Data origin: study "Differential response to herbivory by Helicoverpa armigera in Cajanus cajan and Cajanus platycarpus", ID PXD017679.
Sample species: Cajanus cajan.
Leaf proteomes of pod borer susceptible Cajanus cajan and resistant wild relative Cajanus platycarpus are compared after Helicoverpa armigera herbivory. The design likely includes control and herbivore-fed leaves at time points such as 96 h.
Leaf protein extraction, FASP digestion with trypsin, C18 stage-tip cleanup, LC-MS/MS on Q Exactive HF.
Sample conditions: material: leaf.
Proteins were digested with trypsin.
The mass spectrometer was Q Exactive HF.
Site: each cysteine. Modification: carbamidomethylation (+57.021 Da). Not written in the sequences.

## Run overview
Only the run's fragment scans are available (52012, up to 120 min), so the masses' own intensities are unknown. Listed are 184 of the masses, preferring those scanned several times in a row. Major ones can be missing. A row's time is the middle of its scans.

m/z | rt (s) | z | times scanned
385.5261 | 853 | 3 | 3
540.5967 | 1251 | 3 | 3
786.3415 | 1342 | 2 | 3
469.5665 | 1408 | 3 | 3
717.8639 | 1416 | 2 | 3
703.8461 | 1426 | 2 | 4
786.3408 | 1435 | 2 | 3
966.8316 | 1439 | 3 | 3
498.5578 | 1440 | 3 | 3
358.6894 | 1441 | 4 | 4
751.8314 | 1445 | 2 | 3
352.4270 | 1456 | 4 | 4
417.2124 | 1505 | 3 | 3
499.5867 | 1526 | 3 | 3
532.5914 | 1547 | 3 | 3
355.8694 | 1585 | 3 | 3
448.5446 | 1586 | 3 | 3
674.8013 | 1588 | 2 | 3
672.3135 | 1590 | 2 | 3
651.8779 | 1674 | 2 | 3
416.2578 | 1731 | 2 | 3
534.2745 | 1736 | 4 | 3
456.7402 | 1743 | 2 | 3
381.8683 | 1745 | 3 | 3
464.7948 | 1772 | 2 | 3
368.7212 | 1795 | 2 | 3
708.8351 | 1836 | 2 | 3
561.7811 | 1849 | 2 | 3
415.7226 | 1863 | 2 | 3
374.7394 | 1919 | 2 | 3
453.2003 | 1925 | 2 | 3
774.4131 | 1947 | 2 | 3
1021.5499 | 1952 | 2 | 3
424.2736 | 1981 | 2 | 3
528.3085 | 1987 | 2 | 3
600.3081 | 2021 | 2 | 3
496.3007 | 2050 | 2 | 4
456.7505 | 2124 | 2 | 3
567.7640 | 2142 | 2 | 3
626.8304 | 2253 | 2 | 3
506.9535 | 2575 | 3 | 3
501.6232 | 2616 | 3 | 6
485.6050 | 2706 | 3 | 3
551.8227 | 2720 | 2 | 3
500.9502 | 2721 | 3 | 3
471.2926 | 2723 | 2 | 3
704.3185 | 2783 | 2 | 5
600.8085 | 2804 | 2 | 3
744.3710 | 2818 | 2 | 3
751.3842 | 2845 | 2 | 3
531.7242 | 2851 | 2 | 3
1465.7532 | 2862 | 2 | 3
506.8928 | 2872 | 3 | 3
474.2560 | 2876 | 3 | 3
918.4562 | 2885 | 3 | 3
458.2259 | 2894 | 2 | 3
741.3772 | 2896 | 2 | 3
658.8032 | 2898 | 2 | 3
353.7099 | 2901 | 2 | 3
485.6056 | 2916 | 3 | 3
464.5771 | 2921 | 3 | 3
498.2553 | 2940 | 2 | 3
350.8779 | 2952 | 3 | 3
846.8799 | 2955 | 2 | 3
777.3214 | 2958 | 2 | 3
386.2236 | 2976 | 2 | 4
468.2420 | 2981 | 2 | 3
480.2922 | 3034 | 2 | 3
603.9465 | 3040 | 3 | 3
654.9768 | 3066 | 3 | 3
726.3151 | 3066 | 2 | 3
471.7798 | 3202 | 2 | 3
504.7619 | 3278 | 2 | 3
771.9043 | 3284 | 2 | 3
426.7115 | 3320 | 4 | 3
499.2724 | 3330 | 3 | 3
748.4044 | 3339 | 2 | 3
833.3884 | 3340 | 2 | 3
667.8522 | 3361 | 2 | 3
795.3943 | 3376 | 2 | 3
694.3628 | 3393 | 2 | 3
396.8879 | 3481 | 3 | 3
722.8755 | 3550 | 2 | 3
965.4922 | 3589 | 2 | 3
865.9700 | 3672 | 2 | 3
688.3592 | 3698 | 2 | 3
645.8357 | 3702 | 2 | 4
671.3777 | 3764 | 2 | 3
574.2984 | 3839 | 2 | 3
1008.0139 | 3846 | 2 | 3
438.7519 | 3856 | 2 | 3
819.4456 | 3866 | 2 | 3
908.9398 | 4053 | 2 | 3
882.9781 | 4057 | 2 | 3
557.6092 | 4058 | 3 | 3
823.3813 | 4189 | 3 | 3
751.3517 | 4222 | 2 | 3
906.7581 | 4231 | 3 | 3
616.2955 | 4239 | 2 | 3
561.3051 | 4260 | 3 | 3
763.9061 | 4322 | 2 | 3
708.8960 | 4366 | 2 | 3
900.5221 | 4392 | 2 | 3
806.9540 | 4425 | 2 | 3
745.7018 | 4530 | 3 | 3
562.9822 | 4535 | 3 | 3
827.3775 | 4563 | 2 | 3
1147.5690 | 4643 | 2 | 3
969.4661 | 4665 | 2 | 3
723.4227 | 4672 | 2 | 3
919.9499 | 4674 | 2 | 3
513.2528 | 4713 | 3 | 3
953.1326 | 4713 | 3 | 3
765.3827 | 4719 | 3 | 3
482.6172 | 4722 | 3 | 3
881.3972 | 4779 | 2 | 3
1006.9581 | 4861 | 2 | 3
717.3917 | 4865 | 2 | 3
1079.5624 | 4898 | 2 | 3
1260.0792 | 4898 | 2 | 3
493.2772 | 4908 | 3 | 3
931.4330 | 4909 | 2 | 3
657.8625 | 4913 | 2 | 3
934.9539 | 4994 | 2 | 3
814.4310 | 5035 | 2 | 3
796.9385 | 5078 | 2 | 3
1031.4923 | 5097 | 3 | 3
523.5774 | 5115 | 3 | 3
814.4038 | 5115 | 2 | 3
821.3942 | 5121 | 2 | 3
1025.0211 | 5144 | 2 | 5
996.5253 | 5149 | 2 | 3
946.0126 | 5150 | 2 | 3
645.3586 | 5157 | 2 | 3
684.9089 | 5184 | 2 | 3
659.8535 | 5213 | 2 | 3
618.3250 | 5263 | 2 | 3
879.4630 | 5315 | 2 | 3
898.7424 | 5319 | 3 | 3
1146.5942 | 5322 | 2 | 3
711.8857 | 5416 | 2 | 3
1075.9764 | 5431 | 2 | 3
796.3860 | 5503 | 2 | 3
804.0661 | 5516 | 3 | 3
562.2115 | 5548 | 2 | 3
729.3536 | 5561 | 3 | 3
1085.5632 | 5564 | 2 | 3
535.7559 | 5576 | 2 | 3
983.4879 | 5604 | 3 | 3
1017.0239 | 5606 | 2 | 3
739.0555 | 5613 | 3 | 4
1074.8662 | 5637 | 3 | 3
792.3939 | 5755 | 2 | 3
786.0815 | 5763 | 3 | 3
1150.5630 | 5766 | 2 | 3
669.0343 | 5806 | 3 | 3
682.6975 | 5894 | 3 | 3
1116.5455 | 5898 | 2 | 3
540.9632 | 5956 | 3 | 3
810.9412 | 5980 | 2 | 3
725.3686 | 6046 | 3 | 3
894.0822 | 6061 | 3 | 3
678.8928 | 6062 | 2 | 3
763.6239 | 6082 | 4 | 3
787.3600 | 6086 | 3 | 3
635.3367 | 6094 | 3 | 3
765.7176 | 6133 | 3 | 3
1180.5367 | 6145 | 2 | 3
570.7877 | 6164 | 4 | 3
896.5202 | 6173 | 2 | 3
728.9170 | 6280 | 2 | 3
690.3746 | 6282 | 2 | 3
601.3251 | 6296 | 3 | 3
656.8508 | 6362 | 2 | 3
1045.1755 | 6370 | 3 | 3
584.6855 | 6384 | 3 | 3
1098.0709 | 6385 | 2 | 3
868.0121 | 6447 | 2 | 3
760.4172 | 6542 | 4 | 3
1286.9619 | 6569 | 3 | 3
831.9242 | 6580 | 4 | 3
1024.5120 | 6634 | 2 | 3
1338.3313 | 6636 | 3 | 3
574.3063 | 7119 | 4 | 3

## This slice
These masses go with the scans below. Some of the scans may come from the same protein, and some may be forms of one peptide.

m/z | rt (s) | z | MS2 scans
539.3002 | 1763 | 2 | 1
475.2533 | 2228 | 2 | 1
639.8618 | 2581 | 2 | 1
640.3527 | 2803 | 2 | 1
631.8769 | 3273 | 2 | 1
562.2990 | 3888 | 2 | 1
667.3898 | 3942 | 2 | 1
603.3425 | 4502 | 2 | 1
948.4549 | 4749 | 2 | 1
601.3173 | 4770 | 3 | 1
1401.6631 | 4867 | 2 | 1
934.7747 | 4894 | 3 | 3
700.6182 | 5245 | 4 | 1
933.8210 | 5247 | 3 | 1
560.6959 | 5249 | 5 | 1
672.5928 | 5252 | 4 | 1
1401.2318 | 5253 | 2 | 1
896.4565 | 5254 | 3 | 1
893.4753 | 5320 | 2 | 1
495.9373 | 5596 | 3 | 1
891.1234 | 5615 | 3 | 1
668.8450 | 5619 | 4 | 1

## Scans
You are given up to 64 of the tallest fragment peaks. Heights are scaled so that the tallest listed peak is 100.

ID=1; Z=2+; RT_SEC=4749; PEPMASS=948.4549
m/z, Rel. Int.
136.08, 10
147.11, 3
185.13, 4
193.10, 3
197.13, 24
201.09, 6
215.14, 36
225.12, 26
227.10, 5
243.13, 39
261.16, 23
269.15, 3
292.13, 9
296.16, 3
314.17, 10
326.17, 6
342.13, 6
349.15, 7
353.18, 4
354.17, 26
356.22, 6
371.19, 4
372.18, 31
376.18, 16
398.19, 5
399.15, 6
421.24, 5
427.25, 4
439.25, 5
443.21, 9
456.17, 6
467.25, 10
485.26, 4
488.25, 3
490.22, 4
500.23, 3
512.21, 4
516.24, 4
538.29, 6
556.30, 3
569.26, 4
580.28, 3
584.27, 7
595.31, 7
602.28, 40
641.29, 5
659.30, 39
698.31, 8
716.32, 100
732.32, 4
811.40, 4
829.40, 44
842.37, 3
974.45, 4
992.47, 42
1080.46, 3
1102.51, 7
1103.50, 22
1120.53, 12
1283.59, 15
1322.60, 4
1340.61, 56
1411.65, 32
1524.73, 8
Assignment: ELELAGYQYLGGPEDGGK
Estimated probability: 99%
Other candidates: n/a
Interpreted peaks:
| m/z | ion |
|---|---|
| 147.11 | y1 |
| 261.16 | y3 |
| 376.18 | y4 |
| 602.28 | y6 |
| 659.30 | y7 |
| 716.32 | y8 |
| 829.40 | y9 |
| 992.47 | y10 |
| 1120.53 | y11 |
| 1283.59 | y12 |
| 1340.61 | y13 |
| 1411.65 | y14 |
| 1524.73 | y15 |
| 243.13 | b2 |
| 372.18 | b3 |
| 485.26 | b4 |
| 556.30 | b5 |
| 584.27 | y6-H2O |
| 641.29 | y7-H2O |
| 698.31 | y8-H2O |
| 811.40 | y9-H2O |
| 974.45 | y10-H2O |
| 1102.51 | y11-H2O |
| 1103.50 | y11-NH3 |
| 1322.60 | y13-H2O |
| 225.12 | b2-H2O |
| 354.17 | b3-H2O |
| 467.25 | b4-H2O |
| 538.29 | b5-H2O |
| 595.31 | b6-H2O |
| 215.14 | a2 |
| 185.13 | internal LA |
| 227.10 | internal PE |
| 292.13 | internal YQ |
| 296.16 | internal ELA-H2O |
| 314.17 | internal ELA |
| 342.13 | internal PED |
| 349.15 | internal GYQ |
| 356.22 | internal LEL |
| 371.19 | internal ELAG |
| 399.15 | internal GPED |
| 427.25 | internal LELA |
| 456.17 | internal PEDGG |
| 512.21 | internal GYQY |
| 136.08 | imm Y |

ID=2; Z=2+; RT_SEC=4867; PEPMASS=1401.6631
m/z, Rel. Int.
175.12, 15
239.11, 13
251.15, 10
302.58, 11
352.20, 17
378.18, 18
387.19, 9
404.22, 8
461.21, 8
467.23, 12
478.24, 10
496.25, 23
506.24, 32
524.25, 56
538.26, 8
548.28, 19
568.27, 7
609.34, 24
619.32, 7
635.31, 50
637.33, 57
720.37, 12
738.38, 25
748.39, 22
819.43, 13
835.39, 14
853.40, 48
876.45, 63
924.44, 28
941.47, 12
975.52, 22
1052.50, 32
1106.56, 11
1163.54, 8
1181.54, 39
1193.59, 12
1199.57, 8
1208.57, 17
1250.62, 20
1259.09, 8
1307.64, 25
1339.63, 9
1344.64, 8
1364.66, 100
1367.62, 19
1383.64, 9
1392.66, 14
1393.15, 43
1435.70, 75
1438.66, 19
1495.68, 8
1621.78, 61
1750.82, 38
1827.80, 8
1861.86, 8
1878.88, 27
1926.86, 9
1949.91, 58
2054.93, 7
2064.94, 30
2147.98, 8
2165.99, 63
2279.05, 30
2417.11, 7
Assignment: DAVTHLTDAQEWAGGGSMVGAISGSTQR
Estimated probability: 99%
Other candidates: n/a
Interpreted peaks:
| m/z | ion |
|---|---|
| 175.12 | y1 |
| 404.22 | y3 |
| 548.28 | y5 |
| 635.31 | y6 |
| 748.39 | y7 |
| 819.43 | y8 |
| 876.45 | y9 |
| 975.52 | y10 |
| 1106.56 | y11 |
| 1193.59 | y12 |
| 1250.62 | y13 |
| 1307.64 | y14 |
| 1364.66 | y15 |
| 1435.70 | y16 |
| 1621.78 | y17 |
| 1750.82 | y18 |
| 1878.88 | y19 |
| 1949.91 | y20 |
| 2064.94 | y21 |
| 2165.99 | y22 |
| 2279.05 | y23 |
| 1208.57 | y24^2+ |
| 1259.09 | y25^2+ |
| 387.19 | b4 |
| 524.25 | b5 |
| 637.33 | b6 |
| 738.38 | b7 |
| 853.40 | b8 |
| 924.44 | b9 |
| 1052.50 | b10 |
| 1181.54 | b11 |
| 1367.62 | b12 |
| 1438.66 | b13 |
| 1495.68 | b14 |
| 1827.80 | b18 |
| 1926.86 | b19 |
| 2054.93 | b21 |
| 1861.86 | y19-NH3 |
| 2147.98 | y22-H2O |
| 1199.57 | y24-H2O^2+ |
| 506.24 | b5-H2O |
| 619.32 | b6-H2O |
| 720.37 | b7-H2O |
| 835.39 | b8-H2O |
| 1163.54 | b11-H2O |
| 496.25 | a5 |
| 609.34 | a6 |
| 1339.63 | a12 |
| 1392.66 | parent-H2O^2+ |
| 1393.15 | parent-NH3^2+ |
| 239.11 | internal TH |
| 251.15 | internal HL |
| 352.20 | internal THL |
| 467.23 | internal HLTD |

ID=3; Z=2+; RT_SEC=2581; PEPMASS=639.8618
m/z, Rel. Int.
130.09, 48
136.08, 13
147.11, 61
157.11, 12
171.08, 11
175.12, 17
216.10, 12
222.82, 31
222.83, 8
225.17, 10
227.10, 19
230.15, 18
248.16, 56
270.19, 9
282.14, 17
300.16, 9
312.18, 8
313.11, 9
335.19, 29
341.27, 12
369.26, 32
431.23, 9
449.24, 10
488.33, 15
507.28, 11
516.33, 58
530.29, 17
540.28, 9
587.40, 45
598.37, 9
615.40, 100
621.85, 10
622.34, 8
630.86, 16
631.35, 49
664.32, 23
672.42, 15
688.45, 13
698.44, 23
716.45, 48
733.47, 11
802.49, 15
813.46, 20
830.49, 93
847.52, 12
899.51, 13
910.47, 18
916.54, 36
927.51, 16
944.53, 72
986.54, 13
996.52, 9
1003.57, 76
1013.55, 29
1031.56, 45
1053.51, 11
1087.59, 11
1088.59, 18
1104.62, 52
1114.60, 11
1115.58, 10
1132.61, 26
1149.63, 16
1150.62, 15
Assignment: RLVFVTNNSTK
Estimated probability: 99%
Other candidates: n/a
Interpreted peaks:
| m/z | ion |
|---|---|
| 147.11 | y1 |
| 248.16 | y2 |
| 335.19 | y3 |
| 449.24 | y4 |
| 282.14 | y5^2+ |
| 664.32 | y6 |
| 910.47 | y8 |
| 270.19 | b2 |
| 369.26 | b3 |
| 516.33 | b4 |
| 615.40 | b5 |
| 716.45 | b6 |
| 830.49 | b7 |
| 944.53 | b8 |
| 1031.56 | b9 |
| 1132.61 | b10 |
| 130.09 | y1-NH3 |
| 230.15 | y2-H2O |
| 431.23 | y4-H2O |
| 598.37 | b5-NH3 |
| 698.44 | b6-H2O |
| 813.46 | b7-NH3 |
| 927.51 | b8-NH3 |
| 1013.55 | b9-H2O |
| 507.28 | b9-H2O^2+ |
| 1114.60 | b10-H2O |
| 1115.58 | b10-NH3 |
| 341.27 | a3 |
| 488.33 | a4 |
| 587.40 | a5 |
| 688.45 | a6 |
| 802.49 | a7 |
| 916.54 | a8 |
| 1003.57 | a9 |
| 1104.62 | a10 |
| 630.86 | parent-H2O^2+ |
| 631.35 | parent-NH3^2+ |
| 216.10 | internal TN |

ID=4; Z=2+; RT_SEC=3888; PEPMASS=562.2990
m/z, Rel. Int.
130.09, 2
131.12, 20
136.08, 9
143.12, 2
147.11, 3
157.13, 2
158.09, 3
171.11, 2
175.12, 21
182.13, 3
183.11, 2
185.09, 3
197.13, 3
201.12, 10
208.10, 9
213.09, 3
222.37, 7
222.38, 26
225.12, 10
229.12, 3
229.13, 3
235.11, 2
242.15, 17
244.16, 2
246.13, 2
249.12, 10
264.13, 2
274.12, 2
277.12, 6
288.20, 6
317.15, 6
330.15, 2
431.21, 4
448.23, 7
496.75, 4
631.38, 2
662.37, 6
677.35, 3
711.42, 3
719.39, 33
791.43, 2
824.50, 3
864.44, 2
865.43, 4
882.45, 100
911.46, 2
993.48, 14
Assignment: IQYGTLCIR
Estimated probability: 80%
Other candidates: LQYGTLCIR [15%]
Mass alone cannot separate the I and L versions.
Interpreted peaks (top candidate):
| m/z | ion |
|---|---|
| 175.12 | y1 |
| 288.20 | y2 |
| 448.23 | y3 |
| 662.37 | y5 |
| 719.39 | y6 |
| 882.45 | y7 |
| 242.15 | b2 |
| 158.09 | y1-NH3 |
| 431.21 | y3-NH3 |
| 864.44 | y7-H2O |
| 865.43 | y7-NH3 |
| 993.48 | y8-NH3 |
| 496.75 | y8-H2O^2+ |
| 225.12 | b2-NH3 |
| 246.13 | internal LC-CO |
| 274.12 | internal LC |
| 136.08 | imm Y |

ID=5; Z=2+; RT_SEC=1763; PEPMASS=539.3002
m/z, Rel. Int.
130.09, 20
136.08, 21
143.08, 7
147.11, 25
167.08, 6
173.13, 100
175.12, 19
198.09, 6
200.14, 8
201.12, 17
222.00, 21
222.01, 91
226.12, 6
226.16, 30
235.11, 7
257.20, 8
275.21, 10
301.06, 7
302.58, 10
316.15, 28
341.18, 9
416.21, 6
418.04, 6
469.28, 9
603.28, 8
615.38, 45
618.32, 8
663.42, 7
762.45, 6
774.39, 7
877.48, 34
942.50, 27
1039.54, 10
Assignment: SIDFPKDKK
Estimated probability: 90%
Other candidates: n/a
Interpreted peaks:
| m/z | ion |
|---|---|
| 147.11 | y1 |
| 275.21 | y2 |
| 615.38 | y5 |
| 762.45 | y6 |
| 877.48 | y7 |
| 201.12 | b2 |
| 316.15 | b3 |
| 130.09 | y1-NH3 |
| 257.20 | y2-H2O |
| 173.13 | a2 |
| 226.16 | internal PK |
| 341.18 | internal PKD |
| 469.28 | internal PKDK |

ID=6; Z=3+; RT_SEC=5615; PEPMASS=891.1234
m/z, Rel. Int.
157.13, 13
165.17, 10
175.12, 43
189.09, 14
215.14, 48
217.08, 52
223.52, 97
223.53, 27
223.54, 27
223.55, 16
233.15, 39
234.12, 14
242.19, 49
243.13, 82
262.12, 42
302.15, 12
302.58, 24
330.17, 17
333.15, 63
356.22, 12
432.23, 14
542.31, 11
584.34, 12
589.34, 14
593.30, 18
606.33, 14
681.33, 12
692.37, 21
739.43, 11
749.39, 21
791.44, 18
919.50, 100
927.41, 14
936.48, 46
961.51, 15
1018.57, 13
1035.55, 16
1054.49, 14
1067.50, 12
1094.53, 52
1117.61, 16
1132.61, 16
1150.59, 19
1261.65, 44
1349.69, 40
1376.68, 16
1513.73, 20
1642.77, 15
Assignment: IELKPGFLMEHDENVGAVVVGFDR
Estimated probability: 99%
Other candidates: n/a
Interpreted peaks:
| m/z | ion |
|---|---|
| 175.12 | y1 |
| 593.30 | y5 |
| 692.37 | y6 |
| 791.44 | y7 |
| 919.50 | y9 |
| 1018.57 | y10 |
| 1132.61 | y11 |
| 1261.65 | y12 |
| 1376.68 | y13 |
| 1513.73 | y14 |
| 1642.77 | y15 |
| 1094.53 | y20^2+ |
| 243.13 | b2 |
| 356.22 | b3 |
| 215.14 | a2 |
| 302.15 | internal PGF |

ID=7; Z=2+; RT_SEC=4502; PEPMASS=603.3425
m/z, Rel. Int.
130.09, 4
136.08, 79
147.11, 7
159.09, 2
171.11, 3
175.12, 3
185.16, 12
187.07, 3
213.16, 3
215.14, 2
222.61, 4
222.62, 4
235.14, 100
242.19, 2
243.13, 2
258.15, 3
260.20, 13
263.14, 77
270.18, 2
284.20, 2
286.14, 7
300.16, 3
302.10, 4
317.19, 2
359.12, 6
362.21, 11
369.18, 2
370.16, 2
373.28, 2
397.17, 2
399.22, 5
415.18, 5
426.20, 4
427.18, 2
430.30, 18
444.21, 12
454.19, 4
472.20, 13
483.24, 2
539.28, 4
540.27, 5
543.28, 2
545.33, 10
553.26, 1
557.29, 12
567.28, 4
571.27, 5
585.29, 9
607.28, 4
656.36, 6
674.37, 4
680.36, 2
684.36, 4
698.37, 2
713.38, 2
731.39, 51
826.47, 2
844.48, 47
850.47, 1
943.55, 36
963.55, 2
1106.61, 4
Assignment: VYVIGEDGILK
Estimated probability: 99%
Other candidates: n/a
Interpreted peaks:
| m/z | ion |
|---|---|
| 147.11 | y1 |
| 260.20 | y2 |
| 373.28 | y3 |
| 430.30 | y4 |
| 545.33 | y5 |
| 674.37 | y6 |
| 731.39 | y7 |
| 844.48 | y8 |
| 943.55 | y9 |
| 1106.61 | y10 |
| 263.14 | b2 |
| 362.21 | b3 |
| 130.09 | y1-NH3 |
| 242.19 | y2-H2O |
| 656.36 | y6-H2O |
| 713.38 | y7-H2O |
| 826.47 | y8-H2O |
| 235.14 | a2 |
| 171.11 | internal IG |
| 185.16 | internal VI-CO |
| 187.07 | internal GE |
| 213.16 | internal VI |
| 270.18 | internal VIG |
| 284.20 | internal GIL |
| 286.14 | internal DGI |
| 300.16 | internal IGE |
| 302.10 | internal GED |
| 359.12 | internal GEDG |
| 399.22 | internal VIGE |
| 415.18 | internal IGED |
| 136.08 | imm Y |

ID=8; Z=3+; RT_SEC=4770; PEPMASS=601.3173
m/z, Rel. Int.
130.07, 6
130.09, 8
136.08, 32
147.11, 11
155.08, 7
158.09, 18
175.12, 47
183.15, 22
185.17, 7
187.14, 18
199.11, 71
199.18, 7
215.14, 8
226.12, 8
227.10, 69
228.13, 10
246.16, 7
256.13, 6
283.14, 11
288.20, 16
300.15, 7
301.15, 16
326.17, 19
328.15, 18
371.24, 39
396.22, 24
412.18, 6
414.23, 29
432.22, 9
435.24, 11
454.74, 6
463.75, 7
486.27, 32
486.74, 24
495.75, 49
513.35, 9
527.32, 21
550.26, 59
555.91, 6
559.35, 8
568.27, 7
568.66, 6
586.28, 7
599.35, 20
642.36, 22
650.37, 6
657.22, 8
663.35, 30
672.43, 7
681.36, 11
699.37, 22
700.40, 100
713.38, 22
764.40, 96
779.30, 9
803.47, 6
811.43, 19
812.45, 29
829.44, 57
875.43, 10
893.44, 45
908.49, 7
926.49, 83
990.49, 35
Assignment: GDKLIEGVPETLDM(+15.99)LR
Estimated probability: 99%
Other candidates: n/a
Interpreted peaks:
| m/z | ion |
|---|---|
| 175.12 | y1 |
| 288.20 | y2 |
| 435.24 | y3 |
| 550.26 | y4 |
| 663.35 | y5 |
| 764.40 | y6 |
| 893.44 | y7 |
| 990.49 | y8 |
| 495.75 | y8^2+ |
| 301.15 | b3 |
| 414.23 | b4 |
| 527.32 | b5 |
| 713.38 | b7 |
| 812.45 | b8 |
| 158.09 | y1-NH3 |
| 371.24 | y3-CH4SO |
| 486.27 | y4-CH4SO |
| 599.35 | y5-CH4SO |
| 700.40 | y6-CH4SO |
| 829.44 | y7-CH4SO |
| 875.43 | y7-H2O |
| 926.49 | y8-CH4SO |
| 463.75 | y8-CH4SO^2+ |
| 486.74 | y8-H2O^2+ |
| 283.14 | b3-H2O |
| 396.22 | b4-H2O |
| 199.11 | b4-NH3^2+ |
| 187.14 | internal TL-CO |
| 215.14 | internal TL |
| 227.10 | internal PE |
| 300.15 | internal IEG |
| 326.17 | internal VPE |
| 328.15 | internal PET |

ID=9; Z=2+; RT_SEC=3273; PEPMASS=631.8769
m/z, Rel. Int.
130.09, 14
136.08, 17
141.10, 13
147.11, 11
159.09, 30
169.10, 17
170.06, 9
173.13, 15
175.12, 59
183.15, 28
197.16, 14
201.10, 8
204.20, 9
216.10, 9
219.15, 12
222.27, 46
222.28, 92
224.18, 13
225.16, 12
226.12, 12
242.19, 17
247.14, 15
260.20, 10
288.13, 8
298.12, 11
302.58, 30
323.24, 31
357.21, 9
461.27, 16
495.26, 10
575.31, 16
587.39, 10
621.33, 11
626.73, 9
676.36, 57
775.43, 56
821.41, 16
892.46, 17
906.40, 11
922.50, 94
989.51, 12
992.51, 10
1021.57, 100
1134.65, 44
Assignment: KLVFVTNNSLK
Estimated probability: 99%
Other candidates: n/a
Interpreted peaks:
| m/z | ion |
|---|---|
| 147.11 | y1 |
| 260.20 | y2 |
| 461.27 | y4 |
| 575.31 | y5 |
| 676.36 | y6 |
| 775.43 | y7 |
| 922.50 | y8 |
| 1021.57 | y9 |
| 1134.65 | y10 |
| 242.19 | b2 |
| 587.39 | b5 |
| 130.09 | y1-NH3 |
| 224.18 | b2-H2O |
| 225.16 | b2-NH3 |
| 323.24 | b3-H2O |
| 219.15 | internal VF-CO |
| 247.14 | internal VF |

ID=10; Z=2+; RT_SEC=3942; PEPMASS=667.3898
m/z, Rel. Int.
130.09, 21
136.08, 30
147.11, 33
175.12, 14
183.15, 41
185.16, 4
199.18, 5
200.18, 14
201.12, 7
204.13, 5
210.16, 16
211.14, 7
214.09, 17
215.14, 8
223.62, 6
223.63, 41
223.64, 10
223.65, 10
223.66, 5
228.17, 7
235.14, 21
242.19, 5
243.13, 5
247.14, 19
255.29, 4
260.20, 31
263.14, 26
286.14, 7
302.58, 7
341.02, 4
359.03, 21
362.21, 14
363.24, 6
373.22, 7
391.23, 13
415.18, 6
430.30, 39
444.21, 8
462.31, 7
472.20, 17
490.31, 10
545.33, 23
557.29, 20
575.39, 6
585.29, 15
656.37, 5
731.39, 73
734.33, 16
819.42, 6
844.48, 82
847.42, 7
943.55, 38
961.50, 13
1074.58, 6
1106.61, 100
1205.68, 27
Compared with scan 7, this peptide measures about 128.09 Da heavier. Shared peaks include scan 7's y1, y2, y4, y5, y7, y8, y9 and y10. Moved by the same mass: scan 7's b2 to 391.23 (b3 here), b3 to 490.31 (b4 here).
Assignment: KVYVIGEDGILK
Estimated probability: 99%
Other candidates: n/a
Interpreted peaks:
| m/z | ion |
|---|---|
| 147.11 | y1 |
| 260.20 | y2 |
| 430.30 | y4 |
| 545.33 | y5 |
| 731.39 | y7 |
| 844.48 | y8 |
| 943.55 | y9 |
| 1106.61 | y10 |
| 1205.68 | y11 |
| 228.17 | b2 |
| 391.23 | b3 |
| 490.31 | b4 |
| 961.50 | b9 |
| 1074.58 | b10 |
| 130.09 | y1-NH3 |
| 242.19 | y2-H2O |
| 656.37 | y6-H2O |
| 210.16 | b2-H2O |
| 211.14 | b2-NH3 |
| 373.22 | b3-H2O |
| 200.18 | a2 |
| 363.24 | a3 |
| 462.31 | a4 |
| 235.14 | internal VY-CO |
| 263.14 | internal VY |
| 286.14 | internal DGI |
| 362.21 | internal VYV |
| 415.18 | internal IGED |
| 136.08 | imm Y |

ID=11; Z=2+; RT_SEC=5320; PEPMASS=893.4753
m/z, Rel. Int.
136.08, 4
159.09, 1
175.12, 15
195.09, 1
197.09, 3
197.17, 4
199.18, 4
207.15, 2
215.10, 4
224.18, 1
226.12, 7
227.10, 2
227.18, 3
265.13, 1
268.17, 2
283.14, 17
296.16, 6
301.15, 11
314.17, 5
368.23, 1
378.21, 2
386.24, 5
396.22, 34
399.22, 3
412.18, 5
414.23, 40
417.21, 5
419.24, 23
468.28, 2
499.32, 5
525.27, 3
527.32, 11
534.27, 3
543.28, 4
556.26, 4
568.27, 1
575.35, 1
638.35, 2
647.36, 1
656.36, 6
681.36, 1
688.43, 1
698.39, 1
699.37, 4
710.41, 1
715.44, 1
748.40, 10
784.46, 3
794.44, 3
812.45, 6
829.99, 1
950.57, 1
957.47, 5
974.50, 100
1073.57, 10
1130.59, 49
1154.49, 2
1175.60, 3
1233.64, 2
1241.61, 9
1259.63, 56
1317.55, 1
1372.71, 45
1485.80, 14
Against scan 8, this peptide measures about 15.99 Da lighter. Shared peaks include that scan's b3, b4, b5, b8 and y1. Shifted by that mass: scan 8's y3 to 419.24, y4 to 534.27, y5 to 647.36, y6 to 748.40, y8 to 974.50.
Assignment: GDKLIEGVPETLDMLR
Estimated probability: 99%
Other candidates: n/a
Interpreted peaks:
| m/z | ion |
|---|---|
| 175.12 | y1 |
| 419.24 | y3 |
| 534.27 | y4 |
| 647.36 | y5 |
| 748.40 | y6 |
| 974.50 | y8 |
| 1073.57 | y9 |
| 1130.59 | y10 |
| 1259.63 | y11 |
| 1372.71 | y12 |
| 1485.80 | y13 |
| 301.15 | b3 |
| 414.23 | b4 |
| 527.32 | b5 |
| 656.36 | b6 |
| 812.45 | b8 |
| 957.47 | y8-NH3 |
| 1241.61 | y11-H2O |
| 283.14 | b3-H2O |
| 396.22 | b4-H2O |
| 638.35 | b6-H2O |
| 794.44 | b8-H2O |
| 386.24 | a4 |
| 499.32 | a5 |
| 784.46 | a8 |
| 199.18 | internal LI-CO |
| 227.10 | internal PE |
| 227.18 | internal LI |
| 399.22 | internal IEGV |
| 556.26 | internal PETLD |

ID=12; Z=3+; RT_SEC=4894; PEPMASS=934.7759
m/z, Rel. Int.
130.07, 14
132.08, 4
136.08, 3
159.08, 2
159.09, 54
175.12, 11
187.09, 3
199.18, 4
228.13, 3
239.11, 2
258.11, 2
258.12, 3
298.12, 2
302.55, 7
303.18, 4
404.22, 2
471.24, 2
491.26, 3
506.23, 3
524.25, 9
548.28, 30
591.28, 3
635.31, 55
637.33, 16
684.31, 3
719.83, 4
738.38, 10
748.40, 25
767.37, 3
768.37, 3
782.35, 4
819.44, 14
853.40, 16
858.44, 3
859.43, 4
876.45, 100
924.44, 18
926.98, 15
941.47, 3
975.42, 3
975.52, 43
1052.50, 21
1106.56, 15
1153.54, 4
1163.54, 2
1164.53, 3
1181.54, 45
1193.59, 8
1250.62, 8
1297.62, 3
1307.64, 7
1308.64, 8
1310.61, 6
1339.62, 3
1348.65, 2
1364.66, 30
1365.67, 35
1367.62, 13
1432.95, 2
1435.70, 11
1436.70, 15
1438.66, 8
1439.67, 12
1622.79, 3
The same neutral mass as scan 2, at another charge and at about the same time. Recurring here: that scan's y9, y10, y11, y12, y13, y14, y15 and y16.
Assignment: DAVTHLTDAQEWAGGGSMVGAISGSTQR
Estimated probability: 99%
Other candidates: n/a
Interpreted peaks:
| m/z | ion |
|---|---|
| 175.12 | y1 |
| 303.18 | y2 |
| 404.22 | y3 |
| 491.26 | y4 |
| 548.28 | y5 |
| 635.31 | y6 |
| 748.40 | y7 |
| 819.44 | y8 |
| 876.45 | y9 |
| 975.52 | y10 |
| 1106.56 | y11 |
| 1193.59 | y12 |
| 1250.62 | y13 |
| 1307.64 | y14 |
| 1364.66 | y15 |
| 1435.70 | y16 |
| 1308.64 | y26^2+ |
| 524.25 | b5 |
| 637.33 | b6 |
| 738.38 | b7 |
| 853.40 | b8 |
| 924.44 | b9 |
| 1052.50 | b10 |
| 1181.54 | b11 |
| 591.28 | b11^2+ |
| 1367.62 | b12 |
| 684.31 | b12^2+ |
| 1438.66 | b13 |
| 719.83 | b13^2+ |
| 858.44 | y9-H2O |
| 859.43 | y9-NH3 |
| 506.23 | b5-H2O |
| 1163.54 | b11-H2O |
| 1164.53 | b11-NH3 |
| 159.08 | a2 |
| 1153.54 | a11 |
| 228.13 | internal VGA |
| 239.11 | internal TH |
| 258.11 | internal QE |
| 258.12 | internal WA |
| 159.09 | imm W |
| 1365.67 | y15 13C |
| 1436.70 | y16 13C |
| 1439.67 | b13 13C |

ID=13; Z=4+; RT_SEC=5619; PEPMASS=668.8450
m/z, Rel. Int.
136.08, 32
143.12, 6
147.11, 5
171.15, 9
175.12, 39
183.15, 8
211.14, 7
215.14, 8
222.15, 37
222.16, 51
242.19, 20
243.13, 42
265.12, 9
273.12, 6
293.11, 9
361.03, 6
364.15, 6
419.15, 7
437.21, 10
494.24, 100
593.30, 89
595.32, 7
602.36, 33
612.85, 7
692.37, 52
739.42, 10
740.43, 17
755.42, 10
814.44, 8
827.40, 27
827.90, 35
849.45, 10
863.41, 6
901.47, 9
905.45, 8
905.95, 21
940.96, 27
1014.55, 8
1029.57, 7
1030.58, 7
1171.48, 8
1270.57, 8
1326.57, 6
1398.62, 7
Assignment: IELKPGFLMEHDENVGAVVVGFDR with an M+1 precursor
Estimated probability: 90%
Other candidates: n/a
Interpreted peaks:
| m/z | ion |
|---|---|
| 175.12 | y1 |
| 437.21 | y3 |
| 494.24 | y4 |
| 593.30 | y5 |
| 692.37 | y6 |
| 243.13 | b2 |
| 827.40 | b14^2+ |
| 905.45 | b16^2+ |
| 940.96 | b17^2+ |
| 273.12 | y2-NH3 |
| 215.14 | a2 |
| 242.19 | internal LK |
| 827.90 | b14^2+ 13C |
| 905.95 | b16^2+ 13C |

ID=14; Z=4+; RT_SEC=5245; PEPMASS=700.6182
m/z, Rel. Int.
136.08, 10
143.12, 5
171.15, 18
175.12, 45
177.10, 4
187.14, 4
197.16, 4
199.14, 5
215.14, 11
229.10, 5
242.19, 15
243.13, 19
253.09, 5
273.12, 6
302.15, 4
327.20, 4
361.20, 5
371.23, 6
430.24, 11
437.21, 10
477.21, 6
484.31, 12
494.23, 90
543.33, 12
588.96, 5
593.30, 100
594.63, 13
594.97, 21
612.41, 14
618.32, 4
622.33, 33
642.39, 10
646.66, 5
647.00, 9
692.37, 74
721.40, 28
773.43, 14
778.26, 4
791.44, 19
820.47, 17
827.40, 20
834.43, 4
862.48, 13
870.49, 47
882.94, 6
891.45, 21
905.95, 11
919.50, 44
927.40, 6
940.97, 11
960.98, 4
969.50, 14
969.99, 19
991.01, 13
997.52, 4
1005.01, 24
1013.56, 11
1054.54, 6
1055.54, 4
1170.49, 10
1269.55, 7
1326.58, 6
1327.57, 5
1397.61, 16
Against scan 6, the neutral mass is about 128.10 Da heavier. Shared peaks include that scan's y1, y5, y6, y7 and y9. Shifted by that mass: scan 6's b2 to 371.23 (b3 here), b3 to 484.31 (b4 here).
Assignment: KIELKPGFLMEHDENVGAVVVGFDR
Estimated probability: 99%
Other candidates: n/a
Interpreted peaks:
| m/z | ion |
|---|---|
| 175.12 | y1 |
| 437.21 | y3 |
| 494.23 | y4 |
| 593.30 | y5 |
| 692.37 | y6 |
| 791.44 | y7 |
| 862.48 | y8 |
| 919.50 | y9 |
| 242.19 | b2 |
| 371.23 | b3 |
| 484.31 | b4 |
| 612.41 | b5 |
| 834.43 | b14^2+ |
| 891.45 | b15^2+ |
| 594.63 | b15^3+ |
| 969.50 | b17^2+ |
| 646.66 | b17^3+ |
| 1005.01 | b18^2+ |
| 1054.54 | b19^2+ |
| 273.12 | y2-NH3 |
| 477.21 | y4-NH3 |
| 773.43 | y7-H2O |
| 622.33 | y12-H2O^2+ |
| 960.98 | b17-NH3^2+ |
| 171.15 | internal VV-CO |
| 199.14 | internal VV |
| 215.14 | internal IE-CO |
| 243.13 | internal IE |
| 253.09 | internal HD |
| 302.15 | internal PGF |
| 327.20 | internal VGAV |
| 594.97 | b15^3+ 13C |
| 647.00 | b17^3+ 13C |
| 969.99 | b17^2+ 13C |
Likely interfering peptide: KGVTVVVDNTFAPMVLSPAR, charge 3, m/z 701.05; its peaks: y4 430.24, y5 543.33, y6 642.39, y8 870.49, b10 1013.56

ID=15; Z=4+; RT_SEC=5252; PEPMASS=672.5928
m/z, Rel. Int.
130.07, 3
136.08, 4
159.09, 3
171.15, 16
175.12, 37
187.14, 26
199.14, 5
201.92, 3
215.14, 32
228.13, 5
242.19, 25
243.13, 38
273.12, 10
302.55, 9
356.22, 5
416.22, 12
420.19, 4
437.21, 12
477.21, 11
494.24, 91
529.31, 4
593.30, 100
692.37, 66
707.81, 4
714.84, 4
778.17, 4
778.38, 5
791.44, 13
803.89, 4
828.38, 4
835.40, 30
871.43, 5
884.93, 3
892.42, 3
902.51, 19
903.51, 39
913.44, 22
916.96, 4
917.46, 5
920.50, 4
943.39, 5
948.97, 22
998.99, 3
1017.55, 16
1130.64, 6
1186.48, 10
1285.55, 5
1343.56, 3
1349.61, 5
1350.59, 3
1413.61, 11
Against scan 6, the neutral mass is about 15.99 Da heavier. Recurring here: scan 6's b2, b3, y1, y5, y6 and y7.
Assignment: IELKPGFLM(+15.99)EHDENVGAVVVGFDR
Estimated probability: 98%
Other candidates: n/a
Interpreted peaks:
| m/z | ion |
|---|---|
| 175.12 | y1 |
| 437.21 | y3 |
| 494.24 | y4 |
| 593.30 | y5 |
| 692.37 | y6 |
| 791.44 | y7 |
| 243.13 | b2 |
| 356.22 | b3 |
| 778.38 | b13^2+ |
| 835.40 | b14^2+ |
| 884.93 | b15^2+ |
| 913.44 | b16^2+ |
| 948.97 | b17^2+ |
| 273.12 | y2-NH3 |
| 420.19 | y3-NH3 |
| 477.21 | y4-NH3 |
| 215.14 | a2 |
| 171.15 | internal VV-CO |
| 199.14 | internal VV |
| 228.13 | internal VGA |
| 242.19 | internal LK |

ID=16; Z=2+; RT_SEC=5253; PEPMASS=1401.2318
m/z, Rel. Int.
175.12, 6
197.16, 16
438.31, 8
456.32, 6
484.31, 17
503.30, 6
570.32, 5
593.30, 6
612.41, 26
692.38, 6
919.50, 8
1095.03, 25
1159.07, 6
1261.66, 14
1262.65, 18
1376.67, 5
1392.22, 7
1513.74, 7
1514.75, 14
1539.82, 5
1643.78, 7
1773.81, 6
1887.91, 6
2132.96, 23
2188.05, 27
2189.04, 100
Assignment: KIELKPGFLMEHDENVGAVVVGFDR with an M+2 precursor
Estimated probability: 90%
Other candidates: n/a
Interpreted peaks:
| m/z | ion |
|---|---|
| 175.12 | y1 |
| 593.30 | y5 |
| 692.38 | y6 |
| 919.50 | y9 |
| 1261.66 | y12 |
| 1376.67 | y13 |
| 1513.74 | y14 |
| 1773.81 | y16 |
| 2188.05 | y20 |
| 484.31 | b4 |
| 612.41 | b5 |
| 456.32 | a4 |
| 1262.65 | y12 13C |
| 1514.75 | y14 13C |
| 2189.04 | y20 13C |

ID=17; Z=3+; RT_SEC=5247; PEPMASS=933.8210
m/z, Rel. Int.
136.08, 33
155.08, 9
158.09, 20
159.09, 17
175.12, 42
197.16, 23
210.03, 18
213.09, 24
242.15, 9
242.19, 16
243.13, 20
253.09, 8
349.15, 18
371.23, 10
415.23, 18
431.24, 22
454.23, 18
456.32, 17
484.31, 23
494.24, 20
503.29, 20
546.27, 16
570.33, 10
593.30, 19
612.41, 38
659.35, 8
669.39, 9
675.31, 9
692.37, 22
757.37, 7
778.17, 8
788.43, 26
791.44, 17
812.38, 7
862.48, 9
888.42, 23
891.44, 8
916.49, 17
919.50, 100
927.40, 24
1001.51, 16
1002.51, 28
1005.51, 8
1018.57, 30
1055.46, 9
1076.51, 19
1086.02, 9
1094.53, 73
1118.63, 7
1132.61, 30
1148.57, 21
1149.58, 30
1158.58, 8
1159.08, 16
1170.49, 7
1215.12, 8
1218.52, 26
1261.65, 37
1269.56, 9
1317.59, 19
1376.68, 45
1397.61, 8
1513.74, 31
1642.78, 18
Same neutral mass as scan 14, in a different charge state and at about the same time. The peaks in common include that scan's b15^2+, y1, y4, y5, y6, y7, y8 and y9.
Assignment: KIELKPGFLMEHDENVGAVVVGFDR
Estimated probability: 98%
Other candidates: n/a
Interpreted peaks:
| m/z | ion |
|---|---|
| 175.12 | y1 |
| 494.24 | y4 |
| 593.30 | y5 |
| 692.37 | y6 |
| 791.44 | y7 |
| 862.48 | y8 |
| 919.50 | y9 |
| 1018.57 | y10 |
| 1132.61 | y11 |
| 1261.65 | y12 |
| 1376.68 | y13 |
| 1513.74 | y14 |
| 757.37 | y14^2+ |
| 1642.78 | y15 |
| 1094.53 | y20^2+ |
| 1158.58 | y21^2+ |
| 1215.12 | y22^2+ |
| 242.19 | b2 |
| 371.23 | b3 |
| 484.31 | b4 |
| 612.41 | b5 |
| 891.44 | b15^2+ |
| 158.09 | y1-NH3 |
| 1086.02 | y20-NH3^2+ |
| 1149.58 | y21-H2O^2+ |
| 456.32 | a4 |
| 155.08 | internal PG |
| 243.13 | internal IE |
| 253.09 | internal HD |
| 415.23 | internal PGFL |
| 675.31 | internal PGFLME |
| 1159.08 | y21^2+ 13C |

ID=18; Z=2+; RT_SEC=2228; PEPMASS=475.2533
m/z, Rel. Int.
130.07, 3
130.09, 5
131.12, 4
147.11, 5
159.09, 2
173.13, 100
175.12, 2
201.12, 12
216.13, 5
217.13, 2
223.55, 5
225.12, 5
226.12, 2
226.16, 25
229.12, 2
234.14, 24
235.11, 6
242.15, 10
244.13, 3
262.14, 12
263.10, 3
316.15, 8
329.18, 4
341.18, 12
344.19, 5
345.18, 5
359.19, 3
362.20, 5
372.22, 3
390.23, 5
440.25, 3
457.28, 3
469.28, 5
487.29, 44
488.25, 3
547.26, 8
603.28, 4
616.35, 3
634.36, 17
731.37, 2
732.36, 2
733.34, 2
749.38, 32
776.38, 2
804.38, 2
Compared with scan 5, the neutral mass is about 128.09 Da lighter. Recurring here: scan 5's b2, b3 and y1. Shifted by that mass: scan 5's y5 to 487.29 (y4 here), y6 to 634.36 (y5 here), y7 to 749.38 (y6 here).
Assignment: SIDFPKDK
Estimated probability: 99%
Other candidates: n/a
Interpreted peaks:
| m/z | ion |
|---|---|
| 147.11 | y1 |
| 262.14 | y2 |
| 390.23 | y3 |
| 487.29 | y4 |
| 634.36 | y5 |
| 749.38 | y6 |
| 201.12 | b2 |
| 316.15 | b3 |
| 130.09 | y1-NH3 |
| 244.13 | y2-H2O |
| 372.22 | y3-H2O |
| 469.28 | y4-H2O |
| 616.35 | y5-H2O |
| 731.37 | y6-H2O |
| 732.36 | y6-NH3 |
| 173.13 | a2 |
| 226.16 | internal PK |
| 229.12 | internal ID |
| 235.11 | internal DF-CO |
| 263.10 | internal DF |
| 341.18 | internal PKD |
| 488.25 | internal DFPK |

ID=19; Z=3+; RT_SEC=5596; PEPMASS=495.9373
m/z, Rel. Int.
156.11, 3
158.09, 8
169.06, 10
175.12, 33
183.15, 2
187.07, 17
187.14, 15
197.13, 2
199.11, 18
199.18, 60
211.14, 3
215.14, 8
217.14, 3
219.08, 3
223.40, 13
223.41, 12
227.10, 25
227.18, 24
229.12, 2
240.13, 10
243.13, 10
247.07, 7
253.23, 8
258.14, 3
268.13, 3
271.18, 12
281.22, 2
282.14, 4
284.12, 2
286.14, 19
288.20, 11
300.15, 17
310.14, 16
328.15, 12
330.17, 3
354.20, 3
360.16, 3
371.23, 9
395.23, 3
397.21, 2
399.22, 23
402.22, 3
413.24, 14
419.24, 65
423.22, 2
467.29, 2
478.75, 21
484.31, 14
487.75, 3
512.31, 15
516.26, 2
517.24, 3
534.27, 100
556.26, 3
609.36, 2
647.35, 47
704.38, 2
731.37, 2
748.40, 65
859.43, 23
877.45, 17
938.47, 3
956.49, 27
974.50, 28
Against scan 11, this peptide measures about 300.15 Da lighter. Shared peaks include that scan's y1, y3, y4, y5, y6 and y8. Shifted by that mass: scan 11's b5 to 227.18 (b2 here), b8 to 512.31 (b5 here).
Assignment: LIEGVPETLDMLR
Estimated probability: 99%
Other candidates: n/a
Interpreted peaks:
| m/z | ion |
|---|---|
| 175.12 | y1 |
| 288.20 | y2 |
| 419.24 | y3 |
| 534.27 | y4 |
| 647.35 | y5 |
| 748.40 | y6 |
| 877.45 | y7 |
| 974.50 | y8 |
| 487.75 | y8^2+ |
| 227.18 | b2 |
| 413.24 | b4 |
| 512.31 | b5 |
| 609.36 | b6 |
| 158.09 | y1-NH3 |
| 271.18 | y2-NH3 |
| 402.22 | y3-NH3 |
| 516.26 | y4-H2O |
| 517.24 | y4-NH3 |
| 731.37 | y6-NH3 |
| 859.43 | y7-H2O |
| 956.49 | y8-H2O |
| 478.75 | y8-H2O^2+ |
| 395.23 | b4-H2O |
| 199.18 | a2 |
| 484.31 | a5 |
| 169.06 | internal EG-H2O |
| 187.07 | internal EG |
| 187.14 | internal TL-CO |
| 197.13 | internal VP |
| 199.11 | internal PE-CO |
| 215.14 | internal TL |
| 219.08 | internal DM-CO |
| 227.10 | internal PE |
| 229.12 | internal LD |
| 243.13 | internal IE |
| 247.07 | internal DM |
| 268.13 | internal EGV-H2O |
| 282.14 | internal IEG-H2O |
| 286.14 | internal EGV |
| 300.15 | internal IEG |
| 310.14 | internal PET-H2O |
| 328.15 | internal PET |
| 330.17 | internal TLD |
| 360.16 | internal LDM |
| 399.22 | internal IEGV |
| 556.26 | internal PETLD |

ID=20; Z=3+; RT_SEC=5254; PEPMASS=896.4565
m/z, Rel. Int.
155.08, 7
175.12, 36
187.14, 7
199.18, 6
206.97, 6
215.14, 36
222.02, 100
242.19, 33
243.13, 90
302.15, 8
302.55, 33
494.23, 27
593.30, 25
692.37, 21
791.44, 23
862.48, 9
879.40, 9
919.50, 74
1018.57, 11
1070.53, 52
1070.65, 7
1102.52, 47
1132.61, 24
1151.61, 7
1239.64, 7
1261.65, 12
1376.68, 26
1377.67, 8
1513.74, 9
Same neutral mass as scan 15, at another charge and at about the same time. The peaks in common include scan 15's b2, y1, y4, y5, y6 and y7.
Assignment: IELKPGFLM(+15.99)EHDENVGAVVVGFDR
Estimated probability: 98%
Other candidates: n/a
Interpreted peaks:
| m/z | ion |
|---|---|
| 175.12 | y1 |
| 494.23 | y4 |
| 593.30 | y5 |
| 692.37 | y6 |
| 791.44 | y7 |
| 862.48 | y8 |
| 919.50 | y9 |
| 1018.57 | y10 |
| 1132.61 | y11 |
| 1261.65 | y12 |
| 1376.68 | y13 |
| 1513.74 | y14 |
| 1102.52 | y20^2+ |
| 243.13 | b2 |
| 1070.53 | y20-CH4SO^2+ |
| 215.14 | a2 |
| 155.08 | internal PG |
| 242.19 | internal LK |
| 302.15 | internal PGF |

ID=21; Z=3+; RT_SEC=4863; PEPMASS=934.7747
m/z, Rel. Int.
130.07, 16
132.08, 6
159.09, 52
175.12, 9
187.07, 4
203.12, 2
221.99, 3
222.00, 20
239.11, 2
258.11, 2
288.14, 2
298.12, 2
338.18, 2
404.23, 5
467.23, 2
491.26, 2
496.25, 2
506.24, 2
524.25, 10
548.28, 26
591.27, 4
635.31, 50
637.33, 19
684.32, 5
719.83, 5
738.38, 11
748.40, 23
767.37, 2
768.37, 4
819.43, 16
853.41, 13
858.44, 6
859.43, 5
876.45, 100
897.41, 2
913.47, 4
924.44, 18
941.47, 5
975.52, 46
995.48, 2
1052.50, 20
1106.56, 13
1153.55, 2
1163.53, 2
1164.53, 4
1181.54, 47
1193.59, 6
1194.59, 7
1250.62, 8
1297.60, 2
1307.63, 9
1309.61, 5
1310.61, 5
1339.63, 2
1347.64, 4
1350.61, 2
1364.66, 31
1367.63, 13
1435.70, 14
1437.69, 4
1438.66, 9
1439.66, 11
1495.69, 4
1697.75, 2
Same precursor as scan 12. Shared peaks include scan 12's y9, y10, y11, y12, y13, y14, y15 and y16.
Assignment: DAVTHLTDAQEWAGGGSMVGAISGSTQR
Estimated probability: 99%
Other candidates: n/a
Interpreted peaks:
| m/z | ion |
|---|---|
| 175.12 | y1 |
| 404.23 | y3 |
| 491.26 | y4 |
| 548.28 | y5 |
| 635.31 | y6 |
| 748.40 | y7 |
| 819.43 | y8 |
| 876.45 | y9 |
| 975.52 | y10 |
| 1106.56 | y11 |
| 1193.59 | y12 |
| 1250.62 | y13 |
| 1307.63 | y14 |
| 1364.66 | y15 |
| 1435.70 | y16 |
| 187.07 | b2 |
| 524.25 | b5 |
| 637.33 | b6 |
| 738.38 | b7 |
| 853.41 | b8 |
| 924.44 | b9 |
| 1052.50 | b10 |
| 1181.54 | b11 |
| 591.27 | b11^2+ |
| 1367.63 | b12 |
| 684.32 | b12^2+ |
| 1438.66 | b13 |
| 719.83 | b13^2+ |
| 1495.69 | b14 |
| 858.44 | y9-H2O |
| 859.43 | y9-NH3 |
| 1347.64 | y15-NH3 |
| 506.24 | b5-H2O |
| 1163.53 | b11-H2O |
| 1350.61 | b12-NH3 |
| 496.25 | a5 |
| 1153.55 | a11 |
| 1339.63 | a12 |
| 239.11 | internal TH |
| 258.11 | internal QE |
| 288.14 | internal MVG |
| 338.18 | internal VTH |
| 467.23 | internal HLTD |
| 159.09 | imm W |
| 1194.59 | y12 13C |
| 1439.66 | b13 13C |

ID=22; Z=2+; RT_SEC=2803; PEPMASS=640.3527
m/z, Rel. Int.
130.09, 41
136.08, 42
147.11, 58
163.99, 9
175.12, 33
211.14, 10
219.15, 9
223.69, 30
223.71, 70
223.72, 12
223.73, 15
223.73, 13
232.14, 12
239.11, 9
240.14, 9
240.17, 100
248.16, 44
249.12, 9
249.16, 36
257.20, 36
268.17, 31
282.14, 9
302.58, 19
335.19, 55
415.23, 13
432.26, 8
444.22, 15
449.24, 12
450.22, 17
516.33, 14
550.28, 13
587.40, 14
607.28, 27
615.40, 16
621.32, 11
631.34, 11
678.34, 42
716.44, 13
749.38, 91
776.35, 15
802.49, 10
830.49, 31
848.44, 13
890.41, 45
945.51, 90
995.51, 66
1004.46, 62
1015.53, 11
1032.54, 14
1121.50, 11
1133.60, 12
Relative to scan 3, this peptide measures about 0.98 Da heavier. Recurring here: scan 3's b4, b5, b6, b7, y1, y2 and y3. Shifted by that mass: that scan's b8 to 945.51, b9 to 1032.54, b10 to 1133.60, y4 to 450.22.
Assignment: RLVFVTNN(+0.98)STK
Estimated probability: 99%
Other candidates: n/a
Interpreted peaks:
| m/z | ion |
|---|---|
| 147.11 | y1 |
| 248.16 | y2 |
| 335.19 | y3 |
| 450.22 | y4 |
| 516.33 | b4 |
| 615.40 | b5 |
| 716.44 | b6 |
| 830.49 | b7 |
| 945.51 | b8 |
| 1032.54 | b9 |
| 1133.60 | b10 |
| 130.09 | y1-NH3 |
| 587.40 | a5 |
| 802.49 | a7 |
| 631.34 | parent-H2O^2+ |

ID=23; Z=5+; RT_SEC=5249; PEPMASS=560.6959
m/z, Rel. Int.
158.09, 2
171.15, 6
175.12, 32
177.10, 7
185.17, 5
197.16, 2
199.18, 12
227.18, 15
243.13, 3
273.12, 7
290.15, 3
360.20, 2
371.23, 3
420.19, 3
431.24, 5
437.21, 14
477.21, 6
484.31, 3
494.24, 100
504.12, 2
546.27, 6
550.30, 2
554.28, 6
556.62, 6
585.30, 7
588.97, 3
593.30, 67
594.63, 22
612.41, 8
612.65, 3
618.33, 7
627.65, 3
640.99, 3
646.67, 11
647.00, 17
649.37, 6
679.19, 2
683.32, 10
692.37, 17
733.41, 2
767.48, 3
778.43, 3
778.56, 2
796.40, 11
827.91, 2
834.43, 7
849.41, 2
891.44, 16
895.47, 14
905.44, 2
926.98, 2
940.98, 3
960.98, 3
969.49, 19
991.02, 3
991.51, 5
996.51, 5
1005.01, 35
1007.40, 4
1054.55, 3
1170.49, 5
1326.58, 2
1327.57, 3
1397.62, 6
Same neutral mass as scan 14, in a different charge state and at about the same time. Shared peaks include scan 14's b17^3+, b18^2+, b19^2+, y1, y3, y4, y5 and y6.
Assignment: KIELKPGFLMEHDENVGAVVVGFDR
Estimated probability: 99%
Other candidates: n/a
Interpreted peaks:
| m/z | ion |
|---|---|
| 175.12 | y1 |
| 290.15 | y2 |
| 437.21 | y3 |
| 494.24 | y4 |
| 593.30 | y5 |
| 692.37 | y6 |
| 371.23 | b3 |
| 484.31 | b4 |
| 612.41 | b5 |
| 834.43 | b14^2+ |
| 556.62 | b14^3+ |
| 891.44 | b15^2+ |
| 594.63 | b15^3+ |
| 940.98 | b16^2+ |
| 627.65 | b16^3+ |
| 969.49 | b17^2+ |
| 646.67 | b17^3+ |
| 1005.01 | b18^2+ |
| 1054.55 | b19^2+ |
| 158.09 | y1-NH3 |
| 273.12 | y2-NH3 |
| 420.19 | y3-NH3 |
| 477.21 | y4-NH3 |
| 960.98 | b17-NH3^2+ |
| 996.51 | b18-NH3^2+ |
| 243.13 | internal IE |
| 647.00 | b17^3+ 13C |

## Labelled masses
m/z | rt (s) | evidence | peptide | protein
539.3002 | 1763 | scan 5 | SIDFPKDKK | phosphoglycolate phosphatase (A0A151TAW7)
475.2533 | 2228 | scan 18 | SIDFPKDK | phosphoglycolate phosphatase (A0A151TAW7)
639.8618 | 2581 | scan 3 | RLVFVTNNSTK | phosphoglycolate phosphatase (A0A151TAW7)
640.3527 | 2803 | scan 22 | RLVFVTNN(+0.98)STK | phosphoglycolate phosphatase (A0A151TAW7)
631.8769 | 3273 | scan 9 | KLVFVTNNSLK | a variant or close relative of phosphoglycolate phosphatase (A0A151TAW7)
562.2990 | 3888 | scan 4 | IQYGTLCIR (I or L uncertain) | phosphoglycolate phosphatase (A0A151TAW7)
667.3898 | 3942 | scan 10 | KVYVIGEDGILK | phosphoglycolate phosphatase (A0A151TAW7)
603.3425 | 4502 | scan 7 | VYVIGEDGILK | phosphoglycolate phosphatase (A0A151TAW7)
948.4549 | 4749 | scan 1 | ELELAGYQYLGGPEDGGK | phosphoglycolate phosphatase (A0A151TAW7)
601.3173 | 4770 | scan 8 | GDKLIEGVPETLDM(+15.99)LR | phosphoglycolate phosphatase (A0A151TAW7)
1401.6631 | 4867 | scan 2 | DAVTHLTDAQEWAGGGSMVGAISGSTQR | phosphoglycolate phosphatase (A0A151TAW7)
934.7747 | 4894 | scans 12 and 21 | DAVTHLTDAQEWAGGGSMVGAISGSTQR | phosphoglycolate phosphatase (A0A151TAW7)
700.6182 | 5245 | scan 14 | KIELKPGFLMEHDENVGAVVVGFDR | phosphoglycolate phosphatase (A0A151TAW7)
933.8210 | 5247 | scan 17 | KIELKPGFLMEHDENVGAVVVGFDR | phosphoglycolate phosphatase (A0A151TAW7)
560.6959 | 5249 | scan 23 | KIELKPGFLMEHDENVGAVVVGFDR | phosphoglycolate phosphatase (A0A151TAW7)
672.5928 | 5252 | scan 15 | IELKPGFLM(+15.99)EHDENVGAVVVGFDR | phosphoglycolate phosphatase (A0A151TAW7)
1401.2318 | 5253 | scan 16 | KIELKPGFLMEHDENVGAVVVGFDR with an M+2 precursor | phosphoglycolate phosphatase (A0A151TAW7)
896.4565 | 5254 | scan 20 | IELKPGFLM(+15.99)EHDENVGAVVVGFDR | phosphoglycolate phosphatase (A0A151TAW7)
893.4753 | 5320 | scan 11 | GDKLIEGVPETLDMLR | phosphoglycolate phosphatase (A0A151TAW7)
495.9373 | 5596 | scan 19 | LIEGVPETLDMLR | phosphoglycolate phosphatase (A0A151TAW7)
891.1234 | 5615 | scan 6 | IELKPGFLMEHDENVGAVVVGFDR | phosphoglycolate phosphatase (A0A151TAW7)
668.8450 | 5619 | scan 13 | IELKPGFLMEHDENVGAVVVGFDR with an M+1 precursor | phosphoglycolate phosphatase (A0A151TAW7)

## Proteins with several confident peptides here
- Scans 1, 2, 3, 4, 5, 6, 7, 8, 9, 10, 11, 12, 13, 14, 15, 16, 17, 18, 19, 20, 21, 22 and 23: 13 peptides of phosphoglycolate phosphatase (KK1_018788, A0A151TAW7) or of its close relatives.